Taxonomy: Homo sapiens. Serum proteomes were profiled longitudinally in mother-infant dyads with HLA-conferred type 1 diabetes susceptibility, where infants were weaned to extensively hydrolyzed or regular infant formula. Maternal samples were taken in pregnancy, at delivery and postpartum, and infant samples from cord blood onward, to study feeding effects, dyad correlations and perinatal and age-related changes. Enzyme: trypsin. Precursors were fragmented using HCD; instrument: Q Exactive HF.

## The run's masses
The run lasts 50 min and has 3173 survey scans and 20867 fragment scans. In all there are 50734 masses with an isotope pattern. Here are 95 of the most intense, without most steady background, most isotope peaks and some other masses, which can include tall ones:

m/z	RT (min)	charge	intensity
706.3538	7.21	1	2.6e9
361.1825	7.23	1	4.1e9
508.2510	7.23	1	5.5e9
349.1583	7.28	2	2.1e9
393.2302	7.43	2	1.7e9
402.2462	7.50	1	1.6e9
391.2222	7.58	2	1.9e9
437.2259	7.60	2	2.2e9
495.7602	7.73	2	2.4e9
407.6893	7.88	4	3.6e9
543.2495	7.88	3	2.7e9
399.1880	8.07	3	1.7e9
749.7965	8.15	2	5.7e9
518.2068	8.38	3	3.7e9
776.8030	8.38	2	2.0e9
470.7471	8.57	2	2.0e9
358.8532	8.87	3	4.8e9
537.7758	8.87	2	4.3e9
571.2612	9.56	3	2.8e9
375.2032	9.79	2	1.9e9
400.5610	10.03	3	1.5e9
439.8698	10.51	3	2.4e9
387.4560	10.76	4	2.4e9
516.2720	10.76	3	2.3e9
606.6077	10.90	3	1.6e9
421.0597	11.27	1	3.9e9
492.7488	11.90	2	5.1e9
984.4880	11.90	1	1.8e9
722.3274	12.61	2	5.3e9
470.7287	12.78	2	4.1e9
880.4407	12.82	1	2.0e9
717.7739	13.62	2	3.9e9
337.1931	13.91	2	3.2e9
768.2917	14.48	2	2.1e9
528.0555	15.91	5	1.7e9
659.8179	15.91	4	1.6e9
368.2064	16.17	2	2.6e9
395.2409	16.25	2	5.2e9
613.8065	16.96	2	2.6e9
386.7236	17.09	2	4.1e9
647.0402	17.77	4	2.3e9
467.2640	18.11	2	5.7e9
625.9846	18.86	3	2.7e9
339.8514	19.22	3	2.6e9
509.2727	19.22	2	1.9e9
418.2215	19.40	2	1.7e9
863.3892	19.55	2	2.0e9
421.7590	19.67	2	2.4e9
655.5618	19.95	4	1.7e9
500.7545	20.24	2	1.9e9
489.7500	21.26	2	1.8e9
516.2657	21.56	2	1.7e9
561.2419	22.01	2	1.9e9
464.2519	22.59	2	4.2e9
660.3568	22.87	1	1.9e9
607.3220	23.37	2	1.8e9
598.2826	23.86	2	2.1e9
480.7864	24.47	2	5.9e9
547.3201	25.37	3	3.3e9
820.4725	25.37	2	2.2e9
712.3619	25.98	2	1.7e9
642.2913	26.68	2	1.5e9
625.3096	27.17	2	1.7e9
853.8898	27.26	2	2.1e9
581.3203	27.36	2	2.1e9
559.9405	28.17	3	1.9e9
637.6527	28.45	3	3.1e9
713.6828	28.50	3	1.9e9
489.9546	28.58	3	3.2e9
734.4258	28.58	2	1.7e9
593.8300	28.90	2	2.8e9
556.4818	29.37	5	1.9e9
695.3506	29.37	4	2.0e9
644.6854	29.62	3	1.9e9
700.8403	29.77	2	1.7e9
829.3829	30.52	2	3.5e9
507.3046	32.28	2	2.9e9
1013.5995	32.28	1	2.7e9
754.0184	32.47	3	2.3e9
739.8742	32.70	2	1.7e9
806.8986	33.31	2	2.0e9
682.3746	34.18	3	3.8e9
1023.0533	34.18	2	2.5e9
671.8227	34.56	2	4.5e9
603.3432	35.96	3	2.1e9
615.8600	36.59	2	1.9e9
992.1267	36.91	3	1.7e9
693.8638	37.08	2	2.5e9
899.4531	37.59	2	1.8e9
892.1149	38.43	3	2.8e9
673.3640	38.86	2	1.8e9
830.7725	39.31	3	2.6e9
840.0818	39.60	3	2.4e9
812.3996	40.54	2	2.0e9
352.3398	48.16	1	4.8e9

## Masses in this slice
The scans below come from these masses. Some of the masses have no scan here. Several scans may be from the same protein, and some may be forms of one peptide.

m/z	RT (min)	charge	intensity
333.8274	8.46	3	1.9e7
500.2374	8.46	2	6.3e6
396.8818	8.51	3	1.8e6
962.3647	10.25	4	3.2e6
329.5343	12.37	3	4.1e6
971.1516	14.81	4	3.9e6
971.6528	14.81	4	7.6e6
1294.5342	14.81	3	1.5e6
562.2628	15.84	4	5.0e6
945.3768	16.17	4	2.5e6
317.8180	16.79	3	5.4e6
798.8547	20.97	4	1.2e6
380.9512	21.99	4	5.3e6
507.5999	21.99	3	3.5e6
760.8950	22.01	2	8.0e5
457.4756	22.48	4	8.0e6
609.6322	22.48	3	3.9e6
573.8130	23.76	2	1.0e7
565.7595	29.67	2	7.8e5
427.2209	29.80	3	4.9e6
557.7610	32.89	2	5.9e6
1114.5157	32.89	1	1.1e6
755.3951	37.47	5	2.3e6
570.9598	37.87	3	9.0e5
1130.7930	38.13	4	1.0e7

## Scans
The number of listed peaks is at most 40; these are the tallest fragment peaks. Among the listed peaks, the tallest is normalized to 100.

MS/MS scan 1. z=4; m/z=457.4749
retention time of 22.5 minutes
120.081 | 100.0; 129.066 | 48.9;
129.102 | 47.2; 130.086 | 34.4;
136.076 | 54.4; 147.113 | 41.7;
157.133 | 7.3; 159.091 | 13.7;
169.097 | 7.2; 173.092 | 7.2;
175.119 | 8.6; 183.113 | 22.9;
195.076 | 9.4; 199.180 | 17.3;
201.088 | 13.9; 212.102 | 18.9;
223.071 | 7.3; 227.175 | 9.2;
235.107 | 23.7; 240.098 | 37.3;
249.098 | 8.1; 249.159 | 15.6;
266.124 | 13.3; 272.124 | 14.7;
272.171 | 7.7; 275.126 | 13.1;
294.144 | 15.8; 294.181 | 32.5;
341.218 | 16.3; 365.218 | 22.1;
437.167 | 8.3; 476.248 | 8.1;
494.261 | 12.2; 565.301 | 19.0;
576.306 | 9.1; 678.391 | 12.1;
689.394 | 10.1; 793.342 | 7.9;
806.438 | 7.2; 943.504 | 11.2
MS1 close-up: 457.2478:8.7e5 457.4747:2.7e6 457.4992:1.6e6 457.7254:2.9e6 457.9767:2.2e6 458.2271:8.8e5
What it could be:
1. EQVDFQHHQLAEAFK - 0.99
Source protein: Pappalysin-1 (PAPPA, Q13219)
Assignments:
120.081,immonium F
129.102,y1-18
147.113,y1
240.098,b2-18
130.086,y1-17
294.181,y2
183.113,y3^2+
365.218,y3
565.301,y5
272.124,int AEA
201.088,int AE
266.124,int QH
275.126,int HH
494.261,y4
678.391,y6
943.504,y8
476.248,y4-18
806.438,y7
173.092,int AE-28

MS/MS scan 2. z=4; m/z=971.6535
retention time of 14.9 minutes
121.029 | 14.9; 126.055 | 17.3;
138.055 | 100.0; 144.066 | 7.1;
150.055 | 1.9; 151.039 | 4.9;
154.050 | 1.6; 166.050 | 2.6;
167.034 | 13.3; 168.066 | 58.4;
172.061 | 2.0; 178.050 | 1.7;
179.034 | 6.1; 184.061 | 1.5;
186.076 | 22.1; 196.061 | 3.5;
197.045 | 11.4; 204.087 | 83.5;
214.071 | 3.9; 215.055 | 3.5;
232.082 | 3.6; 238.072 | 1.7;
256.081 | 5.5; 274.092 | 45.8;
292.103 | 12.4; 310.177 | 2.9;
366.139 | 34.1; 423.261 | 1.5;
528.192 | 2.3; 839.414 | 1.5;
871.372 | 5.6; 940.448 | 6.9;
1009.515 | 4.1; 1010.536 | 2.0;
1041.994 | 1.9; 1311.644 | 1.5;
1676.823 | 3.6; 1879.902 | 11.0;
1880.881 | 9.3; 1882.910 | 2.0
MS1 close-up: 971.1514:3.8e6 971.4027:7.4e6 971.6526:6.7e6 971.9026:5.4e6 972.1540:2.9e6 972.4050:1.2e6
What it could be:
1. VTAC(+57.02)HSSQPN(+2204.77)ATLYK isolated at M+2 - 0.90
Source protein: Thyroxine-binding globulin (SERPINA7, P05543)
Assignments:
138.055,HexNAc fragment oxonium
204.087,HexNAc oxonium
168.066,HexNAc-2H2O oxonium
274.092,NeuAc-H2O oxonium
366.139,HexHexNAc oxonium
186.076,HexNAc-H2O oxonium
292.103,NeuAc oxonium
1879.902,Y1
144.066,HexNAc fragment oxonium
940.448,Y1^2+
871.372,b8
1676.823,Y0
310.177,y2
528.192,Hex2HexNAc oxonium
1041.994,Y2^2+
423.261,y3

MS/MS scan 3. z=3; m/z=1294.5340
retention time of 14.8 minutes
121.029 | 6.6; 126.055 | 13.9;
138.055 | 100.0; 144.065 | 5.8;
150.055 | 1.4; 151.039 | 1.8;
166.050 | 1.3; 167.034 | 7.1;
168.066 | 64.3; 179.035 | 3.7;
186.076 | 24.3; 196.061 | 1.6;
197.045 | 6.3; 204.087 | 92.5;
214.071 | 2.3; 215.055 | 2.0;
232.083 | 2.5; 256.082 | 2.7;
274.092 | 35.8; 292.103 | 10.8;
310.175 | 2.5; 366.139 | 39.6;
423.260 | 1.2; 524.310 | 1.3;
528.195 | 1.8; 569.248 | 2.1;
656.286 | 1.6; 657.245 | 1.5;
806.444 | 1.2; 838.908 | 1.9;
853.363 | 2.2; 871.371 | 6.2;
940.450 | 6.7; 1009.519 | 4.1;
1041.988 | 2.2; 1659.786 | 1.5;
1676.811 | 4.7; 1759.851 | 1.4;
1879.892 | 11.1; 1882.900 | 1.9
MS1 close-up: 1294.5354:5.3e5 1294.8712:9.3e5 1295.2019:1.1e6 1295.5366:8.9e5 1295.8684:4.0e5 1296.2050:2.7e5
What it could be:
1. VTAC(+57.02)HSSQPN(+2204.77)ATLYK - 0.90
Source protein: Thyroxine-binding globulin (SERPINA7, P05543)
Assignments:
138.055,HexNAc fragment oxonium
204.087,HexNAc oxonium
168.066,HexNAc-2H2O oxonium
366.139,HexHexNAc oxonium
274.092,NeuAc-H2O oxonium
186.076,HexNAc-H2O oxonium
1879.892,Y1
292.103,NeuAc oxonium
940.450,Y1^2+
871.371,b8
144.065,HexNAc fragment oxonium
1676.811,Y0
310.175,y2
853.363,b8-18
1041.988,Y2^2+
569.248,b5
838.908,Y0^2+
528.195,Hex2HexNAc oxonium
656.286,b6
657.245,HexHexNAcNeuAc oxonium
524.310,y4
423.260,y3
806.444,y7

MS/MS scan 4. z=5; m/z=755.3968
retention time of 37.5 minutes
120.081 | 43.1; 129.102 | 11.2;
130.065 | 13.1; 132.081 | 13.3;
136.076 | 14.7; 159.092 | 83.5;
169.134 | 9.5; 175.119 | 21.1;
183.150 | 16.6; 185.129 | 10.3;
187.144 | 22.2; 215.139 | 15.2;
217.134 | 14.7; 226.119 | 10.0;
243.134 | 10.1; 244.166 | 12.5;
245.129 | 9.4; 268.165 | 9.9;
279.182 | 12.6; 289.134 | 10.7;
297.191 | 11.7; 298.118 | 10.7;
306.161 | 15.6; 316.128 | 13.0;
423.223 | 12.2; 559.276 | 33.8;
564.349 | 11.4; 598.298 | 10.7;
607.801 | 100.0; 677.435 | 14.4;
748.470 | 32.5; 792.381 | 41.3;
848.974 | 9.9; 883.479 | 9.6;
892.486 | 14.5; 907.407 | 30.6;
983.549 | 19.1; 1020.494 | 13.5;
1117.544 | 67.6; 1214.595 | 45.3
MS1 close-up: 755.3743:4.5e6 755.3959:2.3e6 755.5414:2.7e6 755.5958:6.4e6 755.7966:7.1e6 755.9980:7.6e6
What it could be:
1. KPAPVALAPQVLGHTTDSVTLEWFPPIDGHFFER - 0.90
Source protein: Pappalysin-1 (PAPPA, Q13219)
Assignments:
607.801,y10^2+
159.092,immonium W
1117.544,y9
1214.595,y10
120.081,immonium F
792.381,y6
559.276,y9^2+
748.470,b8
907.407,y7
187.144,int TL-28
175.119,y1
983.549,b20-18^2+
215.139,int TL
217.134,int FP-28
892.486,b18^2+
677.435,b7
1020.494,y8
316.128,int EW
279.182,b3-18
423.223,int PPID
297.191,b3
564.349,b6
298.118,int EW-18
598.298,y4
185.129,int AL
243.134,int LE
226.119,y3^2+
848.974,b17^2+
268.165,int APV
883.479,b18-18^2+
245.129,int FP

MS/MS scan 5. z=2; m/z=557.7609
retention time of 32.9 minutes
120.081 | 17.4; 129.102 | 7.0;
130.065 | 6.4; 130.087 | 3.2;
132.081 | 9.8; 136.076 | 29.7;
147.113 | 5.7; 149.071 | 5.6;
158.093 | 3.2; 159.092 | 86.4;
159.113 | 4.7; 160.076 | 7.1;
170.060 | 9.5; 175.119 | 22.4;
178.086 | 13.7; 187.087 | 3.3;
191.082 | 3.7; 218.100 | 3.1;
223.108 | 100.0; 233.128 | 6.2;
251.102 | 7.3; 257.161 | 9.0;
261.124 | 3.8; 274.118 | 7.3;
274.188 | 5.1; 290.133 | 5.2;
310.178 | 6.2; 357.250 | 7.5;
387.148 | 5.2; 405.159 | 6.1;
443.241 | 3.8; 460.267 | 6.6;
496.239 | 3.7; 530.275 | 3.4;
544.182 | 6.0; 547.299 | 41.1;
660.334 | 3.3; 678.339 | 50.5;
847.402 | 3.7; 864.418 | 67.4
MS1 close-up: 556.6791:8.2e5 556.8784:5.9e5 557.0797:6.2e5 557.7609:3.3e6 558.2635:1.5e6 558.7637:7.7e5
What it could be:
1. SYWMSWVR - 0.99
Source protein: Immunoglobulin heavy variable 3-7 (IGHV3-7, P01780)
Assignments:
223.108,a2
159.092,immonium W
864.418,y6
678.339,y5
547.299,y4
136.076,immonium Y
175.119,y1
257.161,y2-17
274.118,int SW
251.102,b2
460.267,y3
405.159,int WMS
387.148,int WMS-18
274.188,y2
443.241,y3-17
530.275,y4-17
660.334,y5-18
158.093,y1-17

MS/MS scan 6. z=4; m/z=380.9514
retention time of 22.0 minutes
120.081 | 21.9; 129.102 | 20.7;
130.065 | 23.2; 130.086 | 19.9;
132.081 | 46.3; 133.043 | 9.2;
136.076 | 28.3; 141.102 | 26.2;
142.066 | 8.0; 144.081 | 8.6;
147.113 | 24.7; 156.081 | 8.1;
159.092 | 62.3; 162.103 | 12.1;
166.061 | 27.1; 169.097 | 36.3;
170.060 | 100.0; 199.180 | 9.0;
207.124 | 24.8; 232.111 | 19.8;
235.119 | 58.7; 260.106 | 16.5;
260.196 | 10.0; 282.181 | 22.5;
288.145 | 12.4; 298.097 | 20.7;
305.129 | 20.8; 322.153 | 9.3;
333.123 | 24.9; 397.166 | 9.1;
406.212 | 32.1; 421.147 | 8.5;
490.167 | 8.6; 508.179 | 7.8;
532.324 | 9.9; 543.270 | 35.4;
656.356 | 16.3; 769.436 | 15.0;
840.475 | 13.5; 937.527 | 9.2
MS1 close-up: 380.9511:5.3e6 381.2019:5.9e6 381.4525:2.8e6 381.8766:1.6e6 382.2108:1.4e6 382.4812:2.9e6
What it could be:
1. WYPHPALIHC(+57.02)VK - 0.99
Source protein: Pappalysin-1 (PAPPA, Q13219)
Assignments:
159.092,immonium W
543.270,y4
406.212,y3
136.076,immonium Y
147.113,y1
282.181,int PAL
129.102,y1-18
130.086,y1-17
656.356,y5
769.436,y6
840.475,y7
532.324,int PALIH
322.153,a2
133.043,immonium C(cam)
937.527,y8
397.166,int HC(+57.02)V

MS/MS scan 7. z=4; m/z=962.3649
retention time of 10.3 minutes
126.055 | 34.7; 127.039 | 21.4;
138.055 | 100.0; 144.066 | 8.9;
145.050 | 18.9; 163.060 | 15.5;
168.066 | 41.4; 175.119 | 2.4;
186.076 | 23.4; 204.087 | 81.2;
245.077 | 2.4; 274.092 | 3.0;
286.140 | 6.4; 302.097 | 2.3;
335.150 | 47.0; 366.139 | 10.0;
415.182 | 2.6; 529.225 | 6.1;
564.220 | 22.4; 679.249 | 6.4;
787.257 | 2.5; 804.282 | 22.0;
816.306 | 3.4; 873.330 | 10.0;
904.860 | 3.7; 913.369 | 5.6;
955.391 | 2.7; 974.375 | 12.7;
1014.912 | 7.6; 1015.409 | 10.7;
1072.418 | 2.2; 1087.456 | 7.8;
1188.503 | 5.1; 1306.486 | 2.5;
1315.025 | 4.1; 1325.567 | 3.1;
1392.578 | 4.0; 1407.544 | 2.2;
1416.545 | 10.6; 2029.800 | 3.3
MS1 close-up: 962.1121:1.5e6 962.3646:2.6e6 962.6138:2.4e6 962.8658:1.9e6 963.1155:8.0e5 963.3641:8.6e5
What it could be: unassigned

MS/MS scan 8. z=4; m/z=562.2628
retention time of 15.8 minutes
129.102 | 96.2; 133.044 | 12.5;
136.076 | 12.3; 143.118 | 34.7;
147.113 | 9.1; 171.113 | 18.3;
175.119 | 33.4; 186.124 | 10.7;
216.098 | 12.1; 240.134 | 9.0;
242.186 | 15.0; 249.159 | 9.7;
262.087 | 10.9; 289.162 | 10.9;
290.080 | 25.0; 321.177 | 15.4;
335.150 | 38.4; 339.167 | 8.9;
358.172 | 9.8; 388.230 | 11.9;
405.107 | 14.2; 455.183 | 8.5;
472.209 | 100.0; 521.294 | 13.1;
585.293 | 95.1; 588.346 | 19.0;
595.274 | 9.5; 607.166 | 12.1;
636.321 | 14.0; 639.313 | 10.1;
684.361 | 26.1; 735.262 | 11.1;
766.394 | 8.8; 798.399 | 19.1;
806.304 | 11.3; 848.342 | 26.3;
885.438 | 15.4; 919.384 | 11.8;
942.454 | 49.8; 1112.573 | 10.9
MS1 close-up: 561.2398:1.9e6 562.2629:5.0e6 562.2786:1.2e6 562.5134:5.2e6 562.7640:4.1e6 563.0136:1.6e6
What it could be:
1. IKC(+57.02)EDSDASQGLGSNVIHC(+57.02)R - 0.98
Source protein: Pappalysin-1 (PAPPA, Q13219)
Assignments:
472.209,y3
585.293,y4
942.454,y8
335.150,y2
143.118,int GL-28
175.119,y1
848.342,b7
684.361,y5
290.080,int C(+57.02)E
798.399,y6
171.113,int GL
885.438,y7
242.186,b2
405.107,int C(+57.02)ED
133.044,immonium C(cam)
216.098,int SQ
919.384,b8
1112.573,y10
262.087,int C(+57.02)E-28
358.172,int GSNV
455.183,y3-17

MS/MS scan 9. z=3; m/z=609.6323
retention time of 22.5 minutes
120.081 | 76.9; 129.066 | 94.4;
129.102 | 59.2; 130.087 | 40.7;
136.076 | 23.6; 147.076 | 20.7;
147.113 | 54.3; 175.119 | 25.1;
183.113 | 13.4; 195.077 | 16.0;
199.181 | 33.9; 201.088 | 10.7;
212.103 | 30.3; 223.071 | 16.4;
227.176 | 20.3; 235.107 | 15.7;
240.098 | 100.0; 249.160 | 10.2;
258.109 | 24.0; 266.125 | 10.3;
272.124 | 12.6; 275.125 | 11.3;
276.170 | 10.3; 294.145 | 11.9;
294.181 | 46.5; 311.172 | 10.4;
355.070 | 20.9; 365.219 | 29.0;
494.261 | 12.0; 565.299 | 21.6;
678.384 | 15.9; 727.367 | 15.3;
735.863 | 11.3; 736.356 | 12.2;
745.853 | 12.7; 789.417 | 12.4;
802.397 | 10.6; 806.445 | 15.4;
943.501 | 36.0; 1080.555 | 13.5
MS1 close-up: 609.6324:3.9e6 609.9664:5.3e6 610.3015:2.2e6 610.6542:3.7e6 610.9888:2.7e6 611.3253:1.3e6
The same neutral mass as scan 1, at another charge and at about the same time. The peaks in common include that scan's y2, y3, y3^2+, y4, y5, y6, y7 and y8.
What it could be:
1. EQVDFQHHQLAEAFK - 0.99
Source protein: Pappalysin-1 (PAPPA, Q13219)
Assignments:
240.098,b2-18
120.081,immonium F
129.102,y1-18
147.113,y1
294.181,y2
130.087,y1-17
943.501,y8
365.219,y3
258.109,b2
565.299,y5
678.384,y6
806.445,y7
1080.555,y9
183.113,y3^2+
272.124,int AEA
789.417,y7-17
494.261,y4
735.863,y12^2+
275.125,int HH
201.088,int AE
266.125,int QH
276.170,y2-18

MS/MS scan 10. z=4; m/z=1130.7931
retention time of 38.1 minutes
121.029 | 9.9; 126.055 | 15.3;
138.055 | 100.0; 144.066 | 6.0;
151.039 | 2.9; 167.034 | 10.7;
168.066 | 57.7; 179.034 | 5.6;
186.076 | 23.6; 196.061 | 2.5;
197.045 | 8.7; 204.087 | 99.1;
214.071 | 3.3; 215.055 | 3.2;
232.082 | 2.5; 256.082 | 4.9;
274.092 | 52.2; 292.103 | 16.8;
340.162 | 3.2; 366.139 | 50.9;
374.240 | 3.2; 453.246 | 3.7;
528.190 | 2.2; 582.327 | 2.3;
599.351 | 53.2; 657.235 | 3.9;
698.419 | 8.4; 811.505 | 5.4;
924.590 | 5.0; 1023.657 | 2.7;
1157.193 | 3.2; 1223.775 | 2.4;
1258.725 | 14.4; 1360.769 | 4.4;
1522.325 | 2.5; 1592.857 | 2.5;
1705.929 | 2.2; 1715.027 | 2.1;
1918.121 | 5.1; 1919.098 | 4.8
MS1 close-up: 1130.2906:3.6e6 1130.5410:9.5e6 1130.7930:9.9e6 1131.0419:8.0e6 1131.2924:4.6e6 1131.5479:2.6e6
What it could be:
1. VGQLQLSHN(+2204.77)LSLVILVPQNLK isolated at M+2 - 0.90
Source protein: Plasma protease C1 inhibitor (SERPING1, P05155)
Assignments:
138.055,HexNAc fragment oxonium
204.087,HexNAc oxonium
168.066,HexNAc-2H2O oxonium
599.351,y5
274.092,NeuAc-H2O oxonium
366.139,HexHexNAc oxonium
186.076,HexNAc-H2O oxonium
292.103,NeuAc oxonium
1258.725,Y1^2+
698.419,y6
144.066,HexNAc fragment oxonium
811.505,y7
924.590,y8
657.235,HexHexNAcNeuAc oxonium
453.246,int PQNL
374.240,y3
1157.193,Y0^2+
340.162,int PQN
1023.657,y9
1522.325,Y4^2+
1223.775,y11
582.327,y5-17
528.190,Hex2HexNAc oxonium
1715.027,b16

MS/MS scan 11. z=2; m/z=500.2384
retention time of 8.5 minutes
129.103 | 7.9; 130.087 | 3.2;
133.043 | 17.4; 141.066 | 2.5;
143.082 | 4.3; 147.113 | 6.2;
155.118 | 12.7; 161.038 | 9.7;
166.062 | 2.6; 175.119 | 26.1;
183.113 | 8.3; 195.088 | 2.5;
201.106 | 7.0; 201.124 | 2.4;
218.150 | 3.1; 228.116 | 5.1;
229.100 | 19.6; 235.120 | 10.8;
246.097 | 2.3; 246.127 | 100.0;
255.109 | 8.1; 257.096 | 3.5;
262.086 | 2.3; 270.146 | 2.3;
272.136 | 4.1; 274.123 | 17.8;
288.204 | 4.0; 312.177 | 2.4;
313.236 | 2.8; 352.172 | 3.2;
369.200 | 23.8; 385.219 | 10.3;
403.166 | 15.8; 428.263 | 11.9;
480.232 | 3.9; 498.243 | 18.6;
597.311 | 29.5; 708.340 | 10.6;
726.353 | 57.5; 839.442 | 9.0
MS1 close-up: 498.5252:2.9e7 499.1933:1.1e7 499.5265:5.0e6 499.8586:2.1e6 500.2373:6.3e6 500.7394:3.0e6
What it could be:
1. C(+57.02)LEVEGHR - 0.99
Source protein: Coagulation factor XII (F12, P00748)
Assignments:
246.127,a2
726.353,y6
597.311,y5
175.119,y1
369.200,y3
498.243,y4
274.123,b2
133.043,a1
403.166,b3
708.340,y6-18
839.442,y7
480.232,y4-18
352.172,y3-17
195.088,int GH
312.177,y2

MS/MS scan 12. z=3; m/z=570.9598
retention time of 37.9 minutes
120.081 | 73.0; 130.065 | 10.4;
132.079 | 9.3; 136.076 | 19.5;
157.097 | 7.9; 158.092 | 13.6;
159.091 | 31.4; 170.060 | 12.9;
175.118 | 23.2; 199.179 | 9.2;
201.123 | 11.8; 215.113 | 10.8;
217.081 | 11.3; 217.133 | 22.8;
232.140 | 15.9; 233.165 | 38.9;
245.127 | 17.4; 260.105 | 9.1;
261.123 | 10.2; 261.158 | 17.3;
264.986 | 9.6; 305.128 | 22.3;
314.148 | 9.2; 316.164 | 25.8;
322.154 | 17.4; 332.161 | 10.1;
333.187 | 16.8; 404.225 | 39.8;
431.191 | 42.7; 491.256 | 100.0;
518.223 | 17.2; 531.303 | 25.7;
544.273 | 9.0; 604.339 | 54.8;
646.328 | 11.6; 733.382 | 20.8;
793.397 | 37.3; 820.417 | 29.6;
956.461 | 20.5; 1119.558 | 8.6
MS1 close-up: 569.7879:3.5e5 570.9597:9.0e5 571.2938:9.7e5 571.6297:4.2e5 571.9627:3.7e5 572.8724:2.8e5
What it could be:
1. IFSPFADLSELSATGR - 0.99
Source protein: Protein Z-dependent protease inhibitor (SERPINA10, Q9UK55)
Assignments:
491.256,y5
120.081,immonium F
604.339,y6
431.191,int PFAD
404.225,y4
233.165,a2
820.417,y8
316.164,y3-17
175.118,y1
217.133,int PF-28
733.382,y7
245.127,int PF
261.158,b2
333.187,y3
232.140,y2
158.092,y1-17
201.123,int LS
217.081,int SE
215.113,y2-17
332.161,int FSP
314.148,int FSP-18
544.273,int PFADL
1119.558,y11

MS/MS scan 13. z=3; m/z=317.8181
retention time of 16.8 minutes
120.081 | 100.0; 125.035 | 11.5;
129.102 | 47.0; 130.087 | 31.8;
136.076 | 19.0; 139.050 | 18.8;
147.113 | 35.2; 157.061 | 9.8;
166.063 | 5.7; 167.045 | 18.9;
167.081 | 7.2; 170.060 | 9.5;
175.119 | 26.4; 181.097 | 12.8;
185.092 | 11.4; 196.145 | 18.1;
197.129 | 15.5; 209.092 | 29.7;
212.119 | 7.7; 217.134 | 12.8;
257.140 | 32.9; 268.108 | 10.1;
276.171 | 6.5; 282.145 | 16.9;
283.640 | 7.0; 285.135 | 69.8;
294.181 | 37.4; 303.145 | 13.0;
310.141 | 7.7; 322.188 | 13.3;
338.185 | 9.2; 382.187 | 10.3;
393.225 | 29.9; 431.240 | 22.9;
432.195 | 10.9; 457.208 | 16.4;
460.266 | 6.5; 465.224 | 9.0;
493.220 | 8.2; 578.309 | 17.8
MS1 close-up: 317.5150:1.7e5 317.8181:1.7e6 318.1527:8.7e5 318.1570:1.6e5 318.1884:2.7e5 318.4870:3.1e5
What it could be:
1. M(+15.99)EPFHFK - 0.99
Source protein: Plasma protease C1 inhibitor (SERPING1, P05155)
Assignments:
120.081,immonium F
129.102,y1-18
294.181,y2
147.113,y1
130.087,y1-17
431.240,y3
578.309,y4
457.208,b4-64
382.187,int PFH
338.185,y5^2+
310.141,b3-64
276.171,y2-18

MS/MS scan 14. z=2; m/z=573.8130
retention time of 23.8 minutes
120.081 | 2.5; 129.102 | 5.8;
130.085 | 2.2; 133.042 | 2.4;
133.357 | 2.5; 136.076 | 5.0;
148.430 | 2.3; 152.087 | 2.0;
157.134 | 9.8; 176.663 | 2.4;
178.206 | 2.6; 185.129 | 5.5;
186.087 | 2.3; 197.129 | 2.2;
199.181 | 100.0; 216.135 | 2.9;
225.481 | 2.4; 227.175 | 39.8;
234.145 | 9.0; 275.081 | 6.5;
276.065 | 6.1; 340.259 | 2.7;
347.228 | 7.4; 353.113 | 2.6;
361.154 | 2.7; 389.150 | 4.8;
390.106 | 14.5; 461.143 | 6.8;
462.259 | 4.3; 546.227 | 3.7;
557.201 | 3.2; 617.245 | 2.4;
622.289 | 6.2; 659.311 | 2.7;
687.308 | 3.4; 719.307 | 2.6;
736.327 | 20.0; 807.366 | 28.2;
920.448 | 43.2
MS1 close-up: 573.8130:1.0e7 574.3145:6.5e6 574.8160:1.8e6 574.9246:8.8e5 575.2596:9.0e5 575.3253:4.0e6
What it could be:
1. LILANC(+57.02)DISK - 0.99
Source protein: Pappalysin-1 (PAPPA, Q13219)
Assignments:
199.181,a2
920.448,y8
227.175,b2
807.366,y7
736.327,y6
390.106,int NC(+57.02)D
157.134,int LA-28
234.145,y2
347.228,y3
461.143,int ANC(+57.02)D
275.081,int NC(+57.02)
622.289,y5
276.065,int C(+57.02)D
129.102,y1-18
185.129,int LA
389.150,int C(+57.02)DI
462.259,y4
216.135,y2-18
340.259,b3
719.307,y6-17
133.042,immonium C(cam)
186.087,int AN
130.085,y1-17

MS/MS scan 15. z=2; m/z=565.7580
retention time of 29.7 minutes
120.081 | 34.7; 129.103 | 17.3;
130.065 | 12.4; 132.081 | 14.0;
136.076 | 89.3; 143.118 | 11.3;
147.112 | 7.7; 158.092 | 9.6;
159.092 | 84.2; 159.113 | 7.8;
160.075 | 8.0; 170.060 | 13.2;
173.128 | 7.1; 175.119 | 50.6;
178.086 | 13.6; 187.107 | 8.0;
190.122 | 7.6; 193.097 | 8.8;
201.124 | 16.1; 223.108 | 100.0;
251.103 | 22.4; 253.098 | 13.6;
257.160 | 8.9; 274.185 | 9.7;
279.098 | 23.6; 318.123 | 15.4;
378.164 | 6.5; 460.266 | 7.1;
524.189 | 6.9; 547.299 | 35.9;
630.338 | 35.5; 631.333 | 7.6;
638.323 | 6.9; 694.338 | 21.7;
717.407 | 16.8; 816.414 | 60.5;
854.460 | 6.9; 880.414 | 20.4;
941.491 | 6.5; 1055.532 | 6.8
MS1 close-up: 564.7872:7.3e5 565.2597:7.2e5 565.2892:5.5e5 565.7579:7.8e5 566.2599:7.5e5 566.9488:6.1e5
Relative to scan 5, this peptide measures about 15.99 Da heavier. Recurring here: scan 5's b2, y1, y2, y3 and y4. Shifted by that mass: that scan's y5 to 694.338, y6 to 880.414.
What it could be:
1. SYWM(+15.99)SWVR - 0.98
Source protein: Immunoglobulin heavy variable 3-7 (IGHV3-7, P01780)
Assignments:
223.108,a2
136.076,immonium Y
159.092,immonium W
816.414,y6-64
175.119,y1
547.299,y4
630.338,y5-64
251.103,b2
694.338,y5
880.414,y6
274.185,y2
158.092,y1-17
257.160,y2-17
460.266,y3

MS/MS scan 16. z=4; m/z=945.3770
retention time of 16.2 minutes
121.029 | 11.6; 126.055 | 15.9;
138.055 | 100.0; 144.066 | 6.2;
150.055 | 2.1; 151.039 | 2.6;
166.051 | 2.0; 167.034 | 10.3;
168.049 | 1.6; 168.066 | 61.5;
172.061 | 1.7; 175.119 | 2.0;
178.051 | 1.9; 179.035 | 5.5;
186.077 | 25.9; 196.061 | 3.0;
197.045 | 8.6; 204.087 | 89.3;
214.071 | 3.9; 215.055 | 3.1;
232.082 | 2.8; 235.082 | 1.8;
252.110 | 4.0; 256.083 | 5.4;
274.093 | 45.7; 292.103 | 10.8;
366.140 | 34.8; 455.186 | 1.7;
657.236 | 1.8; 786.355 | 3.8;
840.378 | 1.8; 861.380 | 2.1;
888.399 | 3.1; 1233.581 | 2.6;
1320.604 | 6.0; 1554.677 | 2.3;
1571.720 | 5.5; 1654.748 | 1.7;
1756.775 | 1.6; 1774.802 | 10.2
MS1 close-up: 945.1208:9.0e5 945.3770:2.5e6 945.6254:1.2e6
What it could be:
1. N(+2204.77)HSC(+57.02)EPC(+57.02)QTLAVR isolated at M+2 - 0.90
Source protein: Coagulation factor XII (F12, P00748)
Assignments:
138.055,HexNAc fragment oxonium
204.087,HexNAc oxonium
168.066,HexNAc-2H2O oxonium
274.093,NeuAc-H2O oxonium
366.140,HexHexNAc oxonium
186.077,HexNAc-H2O oxonium
292.103,NeuAc oxonium
1774.802,Y1
144.066,HexNAc fragment oxonium
1320.604,y11
1571.720,Y0
252.110,b2
786.355,Y0^2+
1233.581,y10
175.119,y1
235.082,b2-17
657.236,HexHexNAcNeuAc oxonium

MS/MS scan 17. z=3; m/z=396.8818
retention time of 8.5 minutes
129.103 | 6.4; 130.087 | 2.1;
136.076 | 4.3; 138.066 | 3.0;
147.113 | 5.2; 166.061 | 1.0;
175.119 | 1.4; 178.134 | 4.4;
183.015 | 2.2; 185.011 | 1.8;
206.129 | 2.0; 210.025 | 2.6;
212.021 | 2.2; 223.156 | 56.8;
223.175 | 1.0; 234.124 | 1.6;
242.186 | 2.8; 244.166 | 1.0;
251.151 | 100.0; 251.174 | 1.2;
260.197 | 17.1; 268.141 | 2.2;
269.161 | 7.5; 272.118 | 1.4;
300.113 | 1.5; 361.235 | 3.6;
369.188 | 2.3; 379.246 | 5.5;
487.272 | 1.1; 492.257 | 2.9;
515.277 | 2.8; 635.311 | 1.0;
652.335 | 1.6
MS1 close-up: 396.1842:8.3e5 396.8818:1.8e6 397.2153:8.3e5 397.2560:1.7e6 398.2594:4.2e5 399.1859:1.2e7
What it could be:
1. RLMNHYINK - 0.80
2. RLMNHYNIK - 0.10
Two adjacent residues could be the other way round.
Source protein: Protein Z-dependent protease inhibitor (SERPINA10, Q9UK55), if the peptide is right
Assignments for the first candidate:
129.103,y1-18
147.113,y1
136.076,immonium Y
515.277,b4
130.087,y1-17
652.335,b5
635.311,b5-17

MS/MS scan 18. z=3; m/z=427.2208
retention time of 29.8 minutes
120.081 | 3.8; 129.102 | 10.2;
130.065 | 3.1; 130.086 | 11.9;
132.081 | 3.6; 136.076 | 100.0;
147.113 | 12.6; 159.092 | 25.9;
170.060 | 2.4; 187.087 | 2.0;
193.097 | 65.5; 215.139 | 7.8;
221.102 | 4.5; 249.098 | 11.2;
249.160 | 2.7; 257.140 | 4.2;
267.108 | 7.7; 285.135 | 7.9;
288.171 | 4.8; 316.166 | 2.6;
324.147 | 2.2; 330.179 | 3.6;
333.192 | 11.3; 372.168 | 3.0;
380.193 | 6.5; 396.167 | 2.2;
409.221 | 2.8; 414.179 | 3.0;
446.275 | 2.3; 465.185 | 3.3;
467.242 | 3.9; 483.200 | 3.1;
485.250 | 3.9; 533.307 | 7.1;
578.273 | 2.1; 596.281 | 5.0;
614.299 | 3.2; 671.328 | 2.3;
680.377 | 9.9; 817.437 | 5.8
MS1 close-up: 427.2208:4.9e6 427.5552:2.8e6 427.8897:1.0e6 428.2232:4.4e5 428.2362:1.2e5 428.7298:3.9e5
What it could be:
1. GYIEHFSLWK - 0.99
Source protein: Pappalysin-1 (PAPPA, Q13219)
Assignments:
136.076,immonium Y
193.097,a2
159.092,immonium W
147.113,y1
130.086,y1-17
333.192,y2
249.098,int EH-18
129.102,y1-18
680.377,y5
285.135,int HF
267.108,int EH
533.307,y4
380.193,int IEH
817.437,y6
257.140,int HF-28
485.250,int HFSL
120.081,immonium F
372.168,int HFS
414.179,int EHF
409.221,y6^2+
316.166,b3-18
446.275,y3
396.167,int EHF-18

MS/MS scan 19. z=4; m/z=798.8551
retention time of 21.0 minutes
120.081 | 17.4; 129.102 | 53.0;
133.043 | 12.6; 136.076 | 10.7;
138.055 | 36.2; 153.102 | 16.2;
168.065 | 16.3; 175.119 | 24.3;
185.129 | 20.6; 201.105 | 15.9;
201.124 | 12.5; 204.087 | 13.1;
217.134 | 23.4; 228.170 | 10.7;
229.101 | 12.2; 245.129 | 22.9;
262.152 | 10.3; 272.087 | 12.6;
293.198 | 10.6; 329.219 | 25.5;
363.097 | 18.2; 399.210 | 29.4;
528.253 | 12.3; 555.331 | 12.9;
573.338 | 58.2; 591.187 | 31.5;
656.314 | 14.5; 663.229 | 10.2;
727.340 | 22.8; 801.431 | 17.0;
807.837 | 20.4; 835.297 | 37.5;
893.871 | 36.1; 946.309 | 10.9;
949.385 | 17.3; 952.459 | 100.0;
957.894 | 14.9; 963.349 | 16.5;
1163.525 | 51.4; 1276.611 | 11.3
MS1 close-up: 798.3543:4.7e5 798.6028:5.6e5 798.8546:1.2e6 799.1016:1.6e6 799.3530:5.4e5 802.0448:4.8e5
What it could be:
1. KVTPFPMSC(+57.02)DLQGDC(+57.02)AC(+57.02)RDPQAQEHSR isolated at M+2 - 0.99
Source protein: Pappalysin-1 (PAPPA, Q13219)
Assignments:
952.459,y8
573.338,b5
1163.525,b10
893.871,y15^2+
591.187,int PMSC(+57.02)D
399.210,y3
329.219,b3
175.119,y1
245.129,y2-17
727.340,y6
807.837,y13^2+
363.097,int SC(+57.02)D
120.081,immonium F
949.385,y16-17^2+
801.431,b7
201.105,int PM-28
957.894,y16^2+
656.314,y5
555.331,b5-18
133.043,immonium C(cam)
201.124,int VT
528.253,y4
229.101,int PM
1276.611,b11
228.170,b2
262.152,y2

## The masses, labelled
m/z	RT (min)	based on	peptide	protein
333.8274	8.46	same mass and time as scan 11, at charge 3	C(+57.02)LEVEGHR	F12
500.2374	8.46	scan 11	C(+57.02)LEVEGHR	F12
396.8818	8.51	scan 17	RLMNHYINK (uncertain)	SERPINA10, if the peptide is right
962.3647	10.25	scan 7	unknown	-
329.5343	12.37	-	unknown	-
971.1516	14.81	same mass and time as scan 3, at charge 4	VTAC(+57.02)HSSQPN(+2204.77)ATLYK	SERPINA7
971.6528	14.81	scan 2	VTAC(+57.02)HSSQPN(+2204.77)ATLYK isolated at M+2	SERPINA7
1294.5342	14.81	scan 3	VTAC(+57.02)HSSQPN(+2204.77)ATLYK	SERPINA7
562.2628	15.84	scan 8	IKC(+57.02)EDSDASQGLGSNVIHC(+57.02)R	PAPPA
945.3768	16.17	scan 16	N(+2204.77)HSC(+57.02)EPC(+57.02)QTLAVR isolated at M+2	F12
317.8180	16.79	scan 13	M(+15.99)EPFHFK	SERPING1
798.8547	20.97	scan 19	KVTPFPMSC(+57.02)DLQGDC(+57.02)AC(+57.02)RDPQAQEHSR isolated at M+2	PAPPA
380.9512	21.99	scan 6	WYPHPALIHC(+57.02)VK	PAPPA
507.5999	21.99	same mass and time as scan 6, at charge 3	WYPHPALIHC(+57.02)VK	PAPPA
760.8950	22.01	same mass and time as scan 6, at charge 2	WYPHPALIHC(+57.02)VK	PAPPA
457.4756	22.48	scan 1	EQVDFQHHQLAEAFK	PAPPA
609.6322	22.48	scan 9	EQVDFQHHQLAEAFK	PAPPA
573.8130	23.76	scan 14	LILANC(+57.02)DISK	PAPPA
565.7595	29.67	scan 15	SYWM(+15.99)SWVR	IGHV3-7
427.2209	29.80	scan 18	GYIEHFSLWK	PAPPA
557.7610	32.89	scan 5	SYWMSWVR	IGHV3-7
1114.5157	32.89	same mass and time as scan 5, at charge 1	SYWMSWVR	IGHV3-7
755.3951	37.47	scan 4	KPAPVALAPQVLGHTTDSVTLEWFPPIDGHFFER	PAPPA
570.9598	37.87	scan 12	IFSPFADLSELSATGR	SERPINA10
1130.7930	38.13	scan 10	VGQLQLSHN(+2204.77)LSLVILVPQNLK isolated at M+2	SERPING1

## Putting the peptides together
- Scans 1, 4, 6, 8, 9, 14, 18 and 19: 7 peptides of Pappalysin-1 (PAPPA, Q13219). These scans cover residues 251-260, 373-387, 409-418, 671-704, 1440-1459, 1545-1556 and 1592-1618 of its 1627 residues.
- Scans 10 and 13: 2 peptides of Plasma protease C1 inhibitor (SERPING1, P05155). These scans cover residues 310-316 and 344-364 of its 500 residues.
- Scans 11 and 16: 2 peptides of Coagulation factor XII (F12, P00748). These scans cover residues 189-196 and 433-445 of its 615 residues.